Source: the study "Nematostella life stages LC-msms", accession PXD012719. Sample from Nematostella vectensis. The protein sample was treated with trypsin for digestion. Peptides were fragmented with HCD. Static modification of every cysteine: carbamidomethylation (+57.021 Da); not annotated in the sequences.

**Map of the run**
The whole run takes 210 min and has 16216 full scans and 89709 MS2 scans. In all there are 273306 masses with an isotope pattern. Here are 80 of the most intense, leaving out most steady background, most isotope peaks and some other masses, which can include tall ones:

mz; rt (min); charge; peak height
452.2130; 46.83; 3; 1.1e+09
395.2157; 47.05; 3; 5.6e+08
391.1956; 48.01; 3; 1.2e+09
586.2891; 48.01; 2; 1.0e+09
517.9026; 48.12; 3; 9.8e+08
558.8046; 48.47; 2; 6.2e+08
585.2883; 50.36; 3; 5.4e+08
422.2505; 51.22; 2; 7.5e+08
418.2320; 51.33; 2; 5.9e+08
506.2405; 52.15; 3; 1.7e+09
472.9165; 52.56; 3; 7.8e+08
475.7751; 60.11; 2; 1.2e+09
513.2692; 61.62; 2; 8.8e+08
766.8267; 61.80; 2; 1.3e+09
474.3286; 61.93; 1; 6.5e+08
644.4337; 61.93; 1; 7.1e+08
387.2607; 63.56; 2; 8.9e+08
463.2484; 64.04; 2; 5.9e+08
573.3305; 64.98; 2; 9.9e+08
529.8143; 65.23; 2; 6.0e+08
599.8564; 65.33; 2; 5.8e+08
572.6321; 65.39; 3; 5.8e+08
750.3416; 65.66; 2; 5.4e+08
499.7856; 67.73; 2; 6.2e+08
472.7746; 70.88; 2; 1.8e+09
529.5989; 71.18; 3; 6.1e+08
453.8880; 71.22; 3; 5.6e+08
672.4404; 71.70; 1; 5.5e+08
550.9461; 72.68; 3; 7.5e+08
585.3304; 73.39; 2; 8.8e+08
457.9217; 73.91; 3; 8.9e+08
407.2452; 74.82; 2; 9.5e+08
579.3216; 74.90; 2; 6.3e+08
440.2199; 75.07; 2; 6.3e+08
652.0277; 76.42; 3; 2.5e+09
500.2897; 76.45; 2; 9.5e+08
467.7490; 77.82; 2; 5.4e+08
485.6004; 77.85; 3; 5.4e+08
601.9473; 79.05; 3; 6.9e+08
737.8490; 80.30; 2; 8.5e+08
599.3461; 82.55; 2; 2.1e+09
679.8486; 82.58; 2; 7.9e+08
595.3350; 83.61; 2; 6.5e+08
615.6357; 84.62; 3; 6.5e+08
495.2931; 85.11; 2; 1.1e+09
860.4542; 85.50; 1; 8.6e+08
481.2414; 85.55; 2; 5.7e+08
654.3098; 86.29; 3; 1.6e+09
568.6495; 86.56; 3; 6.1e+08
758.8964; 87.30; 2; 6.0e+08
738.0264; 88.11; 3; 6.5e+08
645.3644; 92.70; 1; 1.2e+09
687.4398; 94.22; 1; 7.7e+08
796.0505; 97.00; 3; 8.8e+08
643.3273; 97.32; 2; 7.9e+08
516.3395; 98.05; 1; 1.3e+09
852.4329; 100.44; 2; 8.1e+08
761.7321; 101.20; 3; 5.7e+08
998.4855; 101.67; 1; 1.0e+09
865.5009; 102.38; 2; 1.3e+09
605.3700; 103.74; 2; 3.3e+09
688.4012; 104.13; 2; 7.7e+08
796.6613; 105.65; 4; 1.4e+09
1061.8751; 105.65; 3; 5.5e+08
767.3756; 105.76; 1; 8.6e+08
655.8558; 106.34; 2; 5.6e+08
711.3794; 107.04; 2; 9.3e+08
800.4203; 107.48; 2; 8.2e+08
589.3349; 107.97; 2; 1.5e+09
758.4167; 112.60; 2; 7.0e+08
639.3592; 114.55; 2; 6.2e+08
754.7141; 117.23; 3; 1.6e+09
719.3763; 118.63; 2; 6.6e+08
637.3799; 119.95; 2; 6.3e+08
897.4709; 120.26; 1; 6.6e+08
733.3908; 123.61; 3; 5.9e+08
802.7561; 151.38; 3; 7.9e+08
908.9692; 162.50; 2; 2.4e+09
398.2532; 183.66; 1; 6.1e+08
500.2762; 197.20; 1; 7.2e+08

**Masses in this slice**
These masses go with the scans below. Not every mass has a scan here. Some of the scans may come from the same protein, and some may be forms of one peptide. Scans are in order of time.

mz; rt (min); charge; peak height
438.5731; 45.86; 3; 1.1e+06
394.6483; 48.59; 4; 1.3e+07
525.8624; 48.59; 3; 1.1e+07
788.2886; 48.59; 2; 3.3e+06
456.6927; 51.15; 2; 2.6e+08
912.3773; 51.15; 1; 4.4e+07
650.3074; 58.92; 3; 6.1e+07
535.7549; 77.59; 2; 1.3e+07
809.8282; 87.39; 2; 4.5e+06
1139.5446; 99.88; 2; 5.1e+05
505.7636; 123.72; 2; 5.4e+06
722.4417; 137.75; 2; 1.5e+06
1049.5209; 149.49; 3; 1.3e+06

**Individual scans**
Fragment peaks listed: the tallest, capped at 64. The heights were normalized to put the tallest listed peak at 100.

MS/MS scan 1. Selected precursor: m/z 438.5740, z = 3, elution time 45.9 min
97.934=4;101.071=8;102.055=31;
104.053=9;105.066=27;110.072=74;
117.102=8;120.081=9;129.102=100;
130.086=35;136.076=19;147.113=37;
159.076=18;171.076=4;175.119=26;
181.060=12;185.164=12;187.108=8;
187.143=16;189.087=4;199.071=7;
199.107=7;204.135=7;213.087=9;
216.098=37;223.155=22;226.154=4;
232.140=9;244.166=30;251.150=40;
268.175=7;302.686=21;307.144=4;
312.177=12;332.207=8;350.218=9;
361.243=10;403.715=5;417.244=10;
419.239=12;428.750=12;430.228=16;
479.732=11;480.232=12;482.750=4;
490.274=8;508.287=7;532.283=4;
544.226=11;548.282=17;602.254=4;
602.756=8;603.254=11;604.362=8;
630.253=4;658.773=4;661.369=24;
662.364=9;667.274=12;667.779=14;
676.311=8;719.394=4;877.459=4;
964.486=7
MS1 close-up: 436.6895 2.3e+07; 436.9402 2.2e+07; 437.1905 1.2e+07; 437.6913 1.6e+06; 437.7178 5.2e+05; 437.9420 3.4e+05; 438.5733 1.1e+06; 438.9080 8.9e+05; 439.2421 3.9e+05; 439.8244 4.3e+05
Peptide matches: {"HLVSASDDKTLK": 0.99}
Peak labels:
97.934=4 unassigned;101.071=8 unassigned;102.055=31 unassigned;
104.053=9 unassigned;105.066=27 unassigned;110.072=74 imm(H);
117.102=8 unassigned;120.081=9 unassigned;129.102=100 y1-H2O;
130.086=35 y1-NH3;136.076=19 unassigned;147.113=37 y1;
159.076=18 unassigned;171.076=4 unassigned;175.119=26 unassigned;
181.060=12 unassigned;185.164=12 unassigned;187.108=8 unassigned;
187.143=16 unassigned;189.087=4 unassigned;199.071=7 unassigned;
199.107=7 unassigned;204.135=7 unassigned;213.087=9 unassigned;
216.098=37 unassigned;223.155=22 a2;226.154=4 unassigned;
232.140=9 unassigned;244.166=30 unassigned;251.150=40 b2;
268.175=7 unassigned;302.686=21 y5++;307.144=4 unassigned;
312.177=12 unassigned;332.207=8 b3-H2O;350.218=9 b3;
361.243=10 y3;403.715=5 y7++;417.244=10 unassigned;
419.239=12 b4-H2O;428.750=12 unassigned;430.228=16 y8-H2O++;
479.732=11 unassigned;480.232=12 unassigned;482.750=4 y9++;
490.274=8 b5-H2O;508.287=7 b5;532.283=4 y10++;
544.226=11 unassigned;548.282=17 unassigned;602.254=4 unassigned;
602.756=8 unassigned;603.254=11 unassigned;604.362=8 y5;
630.253=4 unassigned;658.773=4 unassigned;661.369=24 unassigned;
662.364=9 unassigned;667.274=12 unassigned;667.779=14 unassigned;
676.311=8 unassigned;719.394=4 y6;877.459=4 y8;
964.486=7 y9

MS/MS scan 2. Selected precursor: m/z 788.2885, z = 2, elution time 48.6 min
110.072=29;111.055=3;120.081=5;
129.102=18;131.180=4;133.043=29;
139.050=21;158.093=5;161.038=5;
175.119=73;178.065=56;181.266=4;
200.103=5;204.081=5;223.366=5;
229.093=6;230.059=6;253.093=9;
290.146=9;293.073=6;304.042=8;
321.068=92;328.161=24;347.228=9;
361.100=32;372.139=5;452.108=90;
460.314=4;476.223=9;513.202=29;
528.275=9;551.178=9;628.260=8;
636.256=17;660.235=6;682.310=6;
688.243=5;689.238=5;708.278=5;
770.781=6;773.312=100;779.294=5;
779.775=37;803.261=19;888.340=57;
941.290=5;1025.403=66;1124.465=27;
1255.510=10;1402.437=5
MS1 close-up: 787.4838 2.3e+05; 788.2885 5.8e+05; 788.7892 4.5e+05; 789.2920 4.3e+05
Peptide matches: {"CCMVHDHCWDR": 0.99}
Peak labels:
110.072=29 imm(H);111.055=3 unassigned;120.081=5 unassigned;
129.102=18 unassigned;131.180=4 unassigned;133.043=29 a1;
139.050=21 unassigned;158.093=5 y1-NH3;161.038=5 unassigned;
175.119=73 y1;178.065=56 unassigned;181.266=4 unassigned;
200.103=5 unassigned;204.081=5 unassigned;223.366=5 unassigned;
229.093=6 unassigned;230.059=6 unassigned;253.093=9 HD internal;
290.146=9 y2;293.073=6 a2;304.042=8 unassigned;
321.068=92 b2;328.161=24 unassigned;347.228=9 unassigned;
361.100=32 unassigned;372.139=5 unassigned;452.108=90 b3;
460.314=4 unassigned;476.223=9 y3;513.202=29 y7++;
528.275=9 unassigned;551.178=9 b4;628.260=8 y9++;
636.256=17 y4;660.235=6 unassigned;682.310=6 unassigned;
688.243=5 b5;689.238=5 unassigned;708.278=5 y10++;
770.781=6 unassigned;773.312=100 y5;779.294=5 parent-H2O++;
779.775=37 parent-NH3++;803.261=19 b6;888.340=57 y6;
941.290=5 unassigned;1025.403=66 y7;1124.465=27 y8;
1255.510=10 y9;1402.437=5 unassigned

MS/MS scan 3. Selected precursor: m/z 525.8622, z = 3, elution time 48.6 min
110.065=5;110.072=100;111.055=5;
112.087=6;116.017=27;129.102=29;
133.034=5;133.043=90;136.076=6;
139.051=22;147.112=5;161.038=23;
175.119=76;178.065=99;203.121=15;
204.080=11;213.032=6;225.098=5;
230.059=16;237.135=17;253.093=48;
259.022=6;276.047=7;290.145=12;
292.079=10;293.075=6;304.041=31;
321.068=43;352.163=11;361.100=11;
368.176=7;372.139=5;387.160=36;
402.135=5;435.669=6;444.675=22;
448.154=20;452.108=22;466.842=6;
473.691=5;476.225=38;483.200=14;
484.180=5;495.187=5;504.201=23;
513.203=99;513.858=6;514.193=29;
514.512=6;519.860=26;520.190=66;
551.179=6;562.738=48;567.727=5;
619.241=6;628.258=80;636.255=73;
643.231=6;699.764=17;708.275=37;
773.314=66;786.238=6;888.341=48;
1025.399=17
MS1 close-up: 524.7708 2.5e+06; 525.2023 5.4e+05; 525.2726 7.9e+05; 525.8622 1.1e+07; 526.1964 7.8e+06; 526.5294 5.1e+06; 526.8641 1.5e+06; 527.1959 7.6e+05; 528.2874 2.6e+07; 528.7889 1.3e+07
The same neutral mass as scan 2, at another charge and at about the same time. The peaks in common include scan 2's y3, y4, y5, y6, y7, y7++, y9++ and y10++.
Peptide matches: {"CCMVHDHCWDR": 0.99}
Peak labels:
110.065=5 unassigned;110.072=100 imm(H);111.055=5 unassigned;
112.087=6 imm(R-NH3);116.017=27 unassigned;129.102=29 unassigned;
133.034=5 unassigned;133.043=90 a1;136.076=6 unassigned;
139.051=22 unassigned;147.112=5 unassigned;161.038=23 unassigned;
175.119=76 y1;178.065=99 unassigned;203.121=15 unassigned;
204.080=11 unassigned;213.032=6 unassigned;225.098=5 HD-CO internal;
230.059=16 unassigned;237.135=17 VH internal;253.093=48 HD internal;
259.022=6 unassigned;276.047=7 unassigned;290.145=12 y2;
292.079=10 CM internal;293.075=6 a2;304.041=31 unassigned;
321.068=43 b2;352.163=11 VHD internal;361.100=11 unassigned;
368.176=7 MVH internal;372.139=5 unassigned;387.160=36 y5++;
402.135=5 b6++;435.669=6 y6-H2O++;444.675=22 y6++;
448.154=20 unassigned;452.108=22 b3;466.842=6 unassigned;
473.691=5 unassigned;476.225=38 y3;483.200=14 MVHD internal;
484.180=5 unassigned;495.187=5 unassigned;504.201=23 y7-H2O++;
513.203=99 y7++;513.858=6 unassigned;514.193=29 unassigned;
514.512=6 unassigned;519.860=26 parent-H2O+++;520.190=66 parent-NH3+++;
551.179=6 b4;562.738=48 y8++;567.727=5 unassigned;
619.241=6 unassigned;628.258=80 y9++;636.255=73 y4;
643.231=6 unassigned;699.764=17 y10-NH3++;708.275=37 y10++;
773.314=66 y5;786.238=6 unassigned;888.341=48 y6;
1025.399=17 y7

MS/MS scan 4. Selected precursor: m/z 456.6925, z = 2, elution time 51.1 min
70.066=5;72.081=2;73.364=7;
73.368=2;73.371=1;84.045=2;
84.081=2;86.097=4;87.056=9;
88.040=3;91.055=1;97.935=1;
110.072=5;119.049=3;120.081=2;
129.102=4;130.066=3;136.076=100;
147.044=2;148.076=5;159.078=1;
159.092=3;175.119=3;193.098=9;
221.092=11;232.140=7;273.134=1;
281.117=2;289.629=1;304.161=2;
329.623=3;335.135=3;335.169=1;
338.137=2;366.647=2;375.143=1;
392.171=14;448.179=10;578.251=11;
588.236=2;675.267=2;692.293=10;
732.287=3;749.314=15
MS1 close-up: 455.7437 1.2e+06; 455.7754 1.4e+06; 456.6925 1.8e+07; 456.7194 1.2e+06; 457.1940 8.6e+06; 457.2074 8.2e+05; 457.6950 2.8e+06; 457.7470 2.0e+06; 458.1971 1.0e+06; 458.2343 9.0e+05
Peptide matches: {"YGNWCGR": 0.99}
Peak labels:
70.066=5 unassigned;72.081=2 unassigned;73.364=7 unassigned;
73.368=2 unassigned;73.371=1 unassigned;84.045=2 unassigned;
84.081=2 unassigned;86.097=4 unassigned;87.056=9 imm(N);
88.040=3 unassigned;91.055=1 unassigned;97.935=1 unassigned;
110.072=5 unassigned;119.049=3 unassigned;120.081=2 unassigned;
129.102=4 unassigned;130.066=3 unassigned;136.076=100 imm(Y);
147.044=2 unassigned;148.076=5 unassigned;159.078=1 unassigned;
159.092=3 imm(W);175.119=3 y1;193.098=9 a2;
221.092=11 b2;232.140=7 y2;273.134=1 unassigned;
281.117=2 y4-NH3++;289.629=1 y4++;304.161=2 unassigned;
329.623=3 unassigned;335.135=3 b3;335.169=1 unassigned;
338.137=2 y5-NH3++;366.647=2 y6-NH3++;375.143=1 y3-NH3;
392.171=14 y3;448.179=10 parent-NH3++;578.251=11 y4;
588.236=2 unassigned;675.267=2 y5-NH3;692.293=10 y5;
732.287=3 y6-NH3;749.314=15 y6

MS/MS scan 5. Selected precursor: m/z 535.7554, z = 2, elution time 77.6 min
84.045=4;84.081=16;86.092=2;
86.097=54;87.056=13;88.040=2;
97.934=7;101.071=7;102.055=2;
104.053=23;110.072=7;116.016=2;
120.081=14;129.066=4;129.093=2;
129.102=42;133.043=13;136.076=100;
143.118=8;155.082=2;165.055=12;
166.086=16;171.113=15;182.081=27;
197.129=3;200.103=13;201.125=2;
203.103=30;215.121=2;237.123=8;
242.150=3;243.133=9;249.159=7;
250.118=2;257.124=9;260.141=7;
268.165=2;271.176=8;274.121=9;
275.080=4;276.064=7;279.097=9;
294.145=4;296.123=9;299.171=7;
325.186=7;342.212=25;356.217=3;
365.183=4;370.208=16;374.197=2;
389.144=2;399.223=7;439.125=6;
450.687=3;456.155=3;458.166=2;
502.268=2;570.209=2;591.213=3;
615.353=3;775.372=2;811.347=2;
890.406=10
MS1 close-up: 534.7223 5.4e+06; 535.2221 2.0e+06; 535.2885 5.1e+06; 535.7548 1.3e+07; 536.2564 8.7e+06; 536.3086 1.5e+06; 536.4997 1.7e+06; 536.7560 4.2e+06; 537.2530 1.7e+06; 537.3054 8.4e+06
Peptide matches: {"MKLELCNY": 0.75, "something unlisted": 0.25}
Peak labels:
84.045=4 imm(E-H2O);84.081=16 imm(K-NH3);86.092=2 unassigned;
86.097=54 imm(L/I);87.056=13 imm(N);88.040=2 unassigned;
97.934=7 unassigned;101.071=7 unassigned;102.055=2 imm(E);
104.053=23 imm(M);110.072=7 unassigned;116.016=2 unassigned;
120.081=14 unassigned;129.066=4 unassigned;129.093=2 unassigned;
129.102=42 unassigned;133.043=13 imm(C(cam));136.076=100 imm(Y);
143.118=8 unassigned;155.082=2 unassigned;165.055=12 unassigned;
166.086=16 unassigned;171.113=15 unassigned;182.081=27 y1;
197.129=3 unassigned;200.103=13 unassigned;201.125=2 unassigned;
203.103=30 unassigned;215.121=2 unassigned;237.123=8 unassigned;
242.150=3 unassigned;243.133=9 unassigned;249.159=7 unassigned;
250.118=2 unassigned;257.124=9 unassigned;260.141=7 b2;
268.165=2 unassigned;271.176=8 unassigned;274.121=9 unassigned;
275.080=4 unassigned;276.064=7 unassigned;279.097=9 y2-NH3;
294.145=4 unassigned;296.123=9 y2;299.171=7 b5-H2O++;
325.186=7 unassigned;342.212=25 unassigned;356.217=3 LEL internal;
365.183=4 unassigned;370.208=16 unassigned;374.197=2 unassigned;
389.144=2 unassigned;399.223=7 unassigned;439.125=6 y3-NH3;
450.687=3 unassigned;456.155=3 y3;458.166=2 unassigned;
502.268=2 b4;570.209=2 unassigned;591.213=3 unassigned;
615.353=3 b5;775.372=2 b6;811.347=2 unassigned;
890.406=10 unassigned

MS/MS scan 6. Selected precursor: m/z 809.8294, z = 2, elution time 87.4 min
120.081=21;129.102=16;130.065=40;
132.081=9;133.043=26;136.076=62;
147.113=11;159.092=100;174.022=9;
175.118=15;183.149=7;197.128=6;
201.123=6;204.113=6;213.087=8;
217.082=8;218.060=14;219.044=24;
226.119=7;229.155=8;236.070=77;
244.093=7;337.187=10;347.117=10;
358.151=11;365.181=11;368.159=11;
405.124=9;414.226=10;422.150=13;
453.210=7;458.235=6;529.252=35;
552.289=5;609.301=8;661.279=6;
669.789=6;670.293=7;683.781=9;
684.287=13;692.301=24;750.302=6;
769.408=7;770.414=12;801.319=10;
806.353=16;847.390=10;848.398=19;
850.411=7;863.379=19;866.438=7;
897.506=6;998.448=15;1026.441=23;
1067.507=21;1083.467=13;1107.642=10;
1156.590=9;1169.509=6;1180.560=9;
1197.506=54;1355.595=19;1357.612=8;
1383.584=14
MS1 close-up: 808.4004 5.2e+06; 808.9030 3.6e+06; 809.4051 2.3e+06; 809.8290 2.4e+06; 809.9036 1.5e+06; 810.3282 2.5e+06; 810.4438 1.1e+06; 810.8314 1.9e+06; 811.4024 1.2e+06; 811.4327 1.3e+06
Peptide matches: {"RAWDYNGYGNWCG": 0.99}
Peak labels:
120.081=21 unassigned;129.102=16 unassigned;130.065=40 unassigned;
132.081=9 unassigned;133.043=26 imm(C(cam));136.076=62 imm(Y);
147.113=11 unassigned;159.092=100 imm(W);174.022=9 unassigned;
175.118=15 unassigned;183.149=7 unassigned;197.128=6 unassigned;
201.123=6 unassigned;204.113=6 unassigned;213.087=8 unassigned;
217.082=8 unassigned;218.060=14 y2-H2O;219.044=24 unassigned;
226.119=7 unassigned;229.155=8 unassigned;236.070=77 y2;
244.093=7 unassigned;337.187=10 unassigned;347.117=10 WC internal;
358.151=11 GNW internal;365.181=11 unassigned;368.159=11 unassigned;
405.124=9 unassigned;414.226=10 b3;422.150=13 y3;
453.210=7 unassigned;458.235=6 unassigned;529.252=35 b4;
552.289=5 unassigned;609.301=8 unassigned;661.279=6 unassigned;
669.789=6 unassigned;670.293=7 unassigned;683.781=9 b11-NH3++;
684.287=13 b11-NH3++ M+1;692.301=24 unassigned;750.302=6 unassigned;
769.408=7 unassigned;770.414=12 unassigned;801.319=10 parent-NH3++;
806.353=16 b6;847.390=10 unassigned;848.398=19 unassigned;
850.411=7 unassigned;863.379=19 b7;866.438=7 unassigned;
897.506=6 unassigned;998.448=15 a8;1026.441=23 b8;
1067.507=21 unassigned;1083.467=13 b9;1107.642=10 unassigned;
1156.590=9 unassigned;1169.509=6 a10;1180.560=9 unassigned;
1197.506=54 b10;1355.595=19 a11;1357.612=8 unassigned;
1383.584=14 b11

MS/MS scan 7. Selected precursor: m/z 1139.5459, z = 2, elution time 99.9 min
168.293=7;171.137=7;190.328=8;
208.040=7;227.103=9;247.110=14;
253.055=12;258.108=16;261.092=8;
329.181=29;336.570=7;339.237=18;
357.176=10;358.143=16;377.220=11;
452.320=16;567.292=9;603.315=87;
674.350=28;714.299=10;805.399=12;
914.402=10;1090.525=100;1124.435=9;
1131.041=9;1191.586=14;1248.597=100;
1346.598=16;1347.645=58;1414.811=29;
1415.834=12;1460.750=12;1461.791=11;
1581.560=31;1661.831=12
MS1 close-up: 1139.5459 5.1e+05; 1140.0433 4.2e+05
Peptide matches: {"AEGVMENSLVGTPTSMAPEMVK": 0.99}
Peak labels:
168.293=7 unassigned;171.137=7 unassigned;190.328=8 unassigned;
208.040=7 unassigned;227.103=9 PE internal;247.110=14 unassigned;
253.055=12 unassigned;258.108=16 b3;261.092=8 ME internal;
329.181=29 a4;336.570=7 unassigned;339.237=18 unassigned;
357.176=10 b4;358.143=16 PEM internal;377.220=11 y3;
452.320=16 unassigned;567.292=9 unassigned;603.315=87 y5;
674.350=28 y6;714.299=10 unassigned;805.399=12 y7;
914.402=10 b9-NH3;1090.525=100 y10;1124.435=9 unassigned;
1131.041=9 parent-NH3++;1191.586=14 y11;1248.597=100 y12;
1346.598=16 unassigned;1347.645=58 y13;1414.811=29 unassigned;
1415.834=12 unassigned;1460.750=12 y14;1461.791=11 unassigned;
1581.560=31 unassigned;1661.831=12 y16

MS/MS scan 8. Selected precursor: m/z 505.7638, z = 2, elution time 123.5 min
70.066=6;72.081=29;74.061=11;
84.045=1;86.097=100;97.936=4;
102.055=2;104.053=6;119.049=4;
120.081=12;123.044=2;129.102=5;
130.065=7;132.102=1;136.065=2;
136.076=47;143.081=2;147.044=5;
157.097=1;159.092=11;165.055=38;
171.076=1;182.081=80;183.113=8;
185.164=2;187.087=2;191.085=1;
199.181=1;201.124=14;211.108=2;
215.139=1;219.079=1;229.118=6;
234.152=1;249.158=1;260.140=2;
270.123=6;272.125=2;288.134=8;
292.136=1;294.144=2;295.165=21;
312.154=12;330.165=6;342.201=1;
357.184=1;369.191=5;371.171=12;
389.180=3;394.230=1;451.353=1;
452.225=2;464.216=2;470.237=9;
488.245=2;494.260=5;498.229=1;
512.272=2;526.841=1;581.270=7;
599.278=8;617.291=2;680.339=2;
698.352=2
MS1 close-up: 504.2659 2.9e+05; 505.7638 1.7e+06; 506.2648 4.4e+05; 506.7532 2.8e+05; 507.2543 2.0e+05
Peptide matches: {"EVTWTVLY": 0.95}
Peak labels:
70.066=6 unassigned;72.081=29 imm(V);74.061=11 imm(T);
84.045=1 imm(E-H2O);86.097=100 imm(L/I);97.936=4 unassigned;
102.055=2 a1;104.053=6 unassigned;119.049=4 unassigned;
120.081=12 unassigned;123.044=2 unassigned;129.102=5 unassigned;
130.065=7 unassigned;132.102=1 unassigned;136.065=2 unassigned;
136.076=47 imm(Y);143.081=2 unassigned;147.044=5 unassigned;
157.097=1 unassigned;159.092=11 imm(W);165.055=38 unassigned;
171.076=1 unassigned;182.081=80 y1;183.113=8 unassigned;
185.164=2 unassigned;187.087=2 unassigned;191.085=1 unassigned;
199.181=1 unassigned;201.124=14 a2;211.108=2 b2-H2O;
215.139=1 unassigned;219.079=1 unassigned;229.118=6 b2;
234.152=1 unassigned;249.158=1 unassigned;260.140=2 TW-CO internal;
270.123=6 TW-H2O internal;272.125=2 unassigned;288.134=8 TW internal;
292.136=1 unassigned;294.144=2 unassigned;295.165=21 y2;
312.154=12 b3-H2O;330.165=6 b3;342.201=1 unassigned;
357.184=1 unassigned;369.191=5 unassigned;371.171=12 TWT-H2O internal;
389.180=3 TWT internal;394.230=1 y3;451.353=1 unassigned;
452.225=2 unassigned;464.216=2 unassigned;470.237=9 unassigned;
488.245=2 VTWT internal;494.260=5 unassigned;498.229=1 b4-H2O;
512.272=2 unassigned;526.841=1 unassigned;581.270=7 unassigned;
599.278=8 b5-H2O;617.291=2 b5;680.339=2 unassigned;
698.352=2 b6-H2O

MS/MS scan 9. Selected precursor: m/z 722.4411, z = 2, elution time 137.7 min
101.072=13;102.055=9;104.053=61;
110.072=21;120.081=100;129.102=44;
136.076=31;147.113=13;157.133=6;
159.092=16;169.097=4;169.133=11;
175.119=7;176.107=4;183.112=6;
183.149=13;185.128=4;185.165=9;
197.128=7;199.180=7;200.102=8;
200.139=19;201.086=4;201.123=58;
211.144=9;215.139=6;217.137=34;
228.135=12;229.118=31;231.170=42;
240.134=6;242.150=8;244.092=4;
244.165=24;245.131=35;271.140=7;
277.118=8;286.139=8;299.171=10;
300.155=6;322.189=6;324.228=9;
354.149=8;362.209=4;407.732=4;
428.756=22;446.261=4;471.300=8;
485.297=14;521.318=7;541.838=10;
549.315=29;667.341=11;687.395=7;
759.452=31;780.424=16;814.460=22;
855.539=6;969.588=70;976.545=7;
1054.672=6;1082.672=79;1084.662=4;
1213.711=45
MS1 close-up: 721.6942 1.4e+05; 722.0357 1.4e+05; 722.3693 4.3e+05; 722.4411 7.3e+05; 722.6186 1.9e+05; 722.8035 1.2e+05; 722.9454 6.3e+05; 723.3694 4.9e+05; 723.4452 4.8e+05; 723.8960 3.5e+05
Peptide matches: {"NIALHPIPIIMLV": 0.99}
Peak labels:
101.072=13 unassigned;102.055=9 unassigned;104.053=61 imm(M);
110.072=21 imm(H);120.081=100 unassigned;129.102=44 unassigned;
136.076=31 unassigned;147.113=13 unassigned;157.133=6 IA-CO internal;
159.092=16 unassigned;169.097=4 unassigned;169.133=11 unassigned;
175.119=7 unassigned;176.107=4 unassigned;183.112=6 unassigned;
183.149=13 PI-CO internal;185.128=4 IA internal;185.165=9 unassigned;
197.128=7 unassigned;199.180=7 unassigned;200.102=8 unassigned;
200.139=19 a2;201.086=4 unassigned;201.123=58 unassigned;
211.144=9 PI internal;215.139=6 unassigned;217.137=34 IM-CO internal;
228.135=12 b2;229.118=31 unassigned;231.170=42 y2;
240.134=6 unassigned;242.150=8 unassigned;244.092=4 unassigned;
244.165=24 unassigned;245.131=35 IM internal;271.140=7 unassigned;
277.118=8 unassigned;286.139=8 unassigned;299.171=10 b3;
300.155=6 unassigned;322.189=6 ALH internal;324.228=9 IPI internal;
354.149=8 unassigned;362.209=4 y3;407.732=4 unassigned;
428.756=22 b8++;446.261=4 unassigned;471.300=8 IIML internal;
485.297=14 b9++;521.318=7 a5;541.838=10 b10++;
549.315=29 b5;667.341=11 unassigned;687.395=7 unassigned;
759.452=31 b7;780.424=16 unassigned;814.460=22 unassigned;
855.539=6 unassigned;969.588=70 b9;976.545=7 unassigned;
1054.672=6 a10;1082.672=79 b10;1084.662=4 unassigned;
1213.711=45 b11

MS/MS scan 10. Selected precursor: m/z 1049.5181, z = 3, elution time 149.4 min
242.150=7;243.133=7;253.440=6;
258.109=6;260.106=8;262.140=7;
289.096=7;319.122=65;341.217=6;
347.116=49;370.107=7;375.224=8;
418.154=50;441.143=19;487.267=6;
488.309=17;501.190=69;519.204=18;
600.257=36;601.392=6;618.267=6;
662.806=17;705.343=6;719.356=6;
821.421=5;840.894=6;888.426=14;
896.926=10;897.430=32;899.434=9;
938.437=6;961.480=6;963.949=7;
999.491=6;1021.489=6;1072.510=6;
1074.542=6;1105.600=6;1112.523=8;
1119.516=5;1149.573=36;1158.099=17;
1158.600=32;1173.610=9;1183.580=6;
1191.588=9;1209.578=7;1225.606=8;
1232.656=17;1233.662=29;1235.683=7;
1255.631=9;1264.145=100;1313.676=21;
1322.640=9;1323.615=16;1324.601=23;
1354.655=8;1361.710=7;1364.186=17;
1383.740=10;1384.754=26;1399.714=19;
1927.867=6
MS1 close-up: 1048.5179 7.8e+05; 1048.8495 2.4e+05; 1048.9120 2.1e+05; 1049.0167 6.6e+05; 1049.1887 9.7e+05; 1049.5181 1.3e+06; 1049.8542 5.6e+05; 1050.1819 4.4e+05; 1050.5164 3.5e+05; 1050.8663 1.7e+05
Peptide matches: {"CWATVPDQRPNFQEIESDLQEILLDK at M+2": 0.90}
Peak labels:
242.150=7 LQ internal;243.133=7 EI internal;253.440=6 unassigned;
258.109=6 QE internal;260.106=8 unassigned;262.140=7 y2;
289.096=7 unassigned;319.122=65 a2;341.217=6 unassigned;
347.116=49 b2;370.107=7 unassigned;375.224=8 y3;
418.154=50 b3;441.143=19 unassigned;487.267=6 unassigned;
488.309=17 y4;501.190=69 b4-H2O;519.204=18 b4;
600.257=36 b5-H2O;601.392=6 y5;618.267=6 b5;
662.806=17 unassigned;705.343=6 unassigned;719.356=6 unassigned;
821.421=5 unassigned;840.894=6 unassigned;888.426=14 unassigned;
896.926=10 unassigned;897.430=32 unassigned;899.434=9 unassigned;
938.437=6 unassigned;961.480=6 unassigned;963.949=7 unassigned;
999.491=6 unassigned;1021.489=6 unassigned;1072.510=6 unassigned;
1074.542=6 unassigned;1105.600=6 unassigned;1112.523=8 unassigned;
1119.516=5 unassigned;1149.573=36 y19-NH3++;1158.099=17 y19++;
1158.600=32 y19++ M+1;1173.610=9 unassigned;1183.580=6 unassigned;
1191.588=9 unassigned;1209.578=7 unassigned;1225.606=8 unassigned;
1232.656=17 unassigned;1233.662=29 unassigned;1235.683=7 unassigned;
1255.631=9 y21-NH3++;1264.145=100 y21++;1313.676=21 y22++;
1322.640=9 unassigned;1323.615=16 unassigned;1324.601=23 unassigned;
1354.655=8 unassigned;1361.710=7 unassigned;1364.186=17 y23++;
1383.740=10 unassigned;1384.754=26 unassigned;1399.714=19 y24++;
1927.867=6 unassigned

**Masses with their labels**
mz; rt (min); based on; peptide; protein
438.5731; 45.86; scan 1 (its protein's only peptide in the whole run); HLVSASDDKTLK; WDR5-like beta-propeller domain-containing protein (A7SSL6) (rests on one peptide)
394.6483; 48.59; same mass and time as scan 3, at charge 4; CCMVHDHCWDR; Phospholipase A2-like central domain-containing protein (A7RYD8)
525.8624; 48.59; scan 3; CCMVHDHCWDR; Phospholipase A2-like central domain-containing protein (A7RYD8)
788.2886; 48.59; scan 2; CCMVHDHCWDR; Phospholipase A2-like central domain-containing protein (A7RYD8)
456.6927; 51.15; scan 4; YGNWCGR; Phospholipase A2-like central domain-containing protein (A7RYD8)
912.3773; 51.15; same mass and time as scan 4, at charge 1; YGNWCGR; Phospholipase A2-like central domain-containing protein (A7RYD8)
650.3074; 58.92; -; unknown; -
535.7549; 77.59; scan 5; MKLELCNY (uncertain); Large ribosomal subunit protein eL24 (A7SUQ5), if the peptide is right
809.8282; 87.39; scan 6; RAWDYNGYGNWCG; Phospholipase A2-like central domain-containing protein (A7RYD8)
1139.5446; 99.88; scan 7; AEGVMENSLVGTPTSMAPEMVK; Dual serine/threonine and tyrosine protein kinase (A7RG13)
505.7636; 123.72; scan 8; EVTWTVLY; Large ribosomal subunit protein eL24 (A7SUQ5)
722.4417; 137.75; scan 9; NIALHPIPIIMLV; Dual serine/threonine and tyrosine protein kinase (A7RG13)
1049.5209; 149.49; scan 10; CWATVPDQRPNFQEIESDLQEILLDK at M+2; Dual serine/threonine and tyrosine protein kinase (A7RG13)

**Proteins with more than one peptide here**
- Scans 2, 3, 4 and 6: 3 peptides of Phospholipase A2-like central domain-containing protein (NEMVEDRAFT_v1g29089, A7RYD8). These scans cover residues 13-26 and 39-49 of its 107 residues.
- Scans 7, 9 and 10: 3 peptides of Dual serine/threonine and tyrosine protein kinase (NEMVEDRAFT_v1g79816, A7RG13). These scans cover residues 103-124, 153-165 and 191-216 of its 219 residues.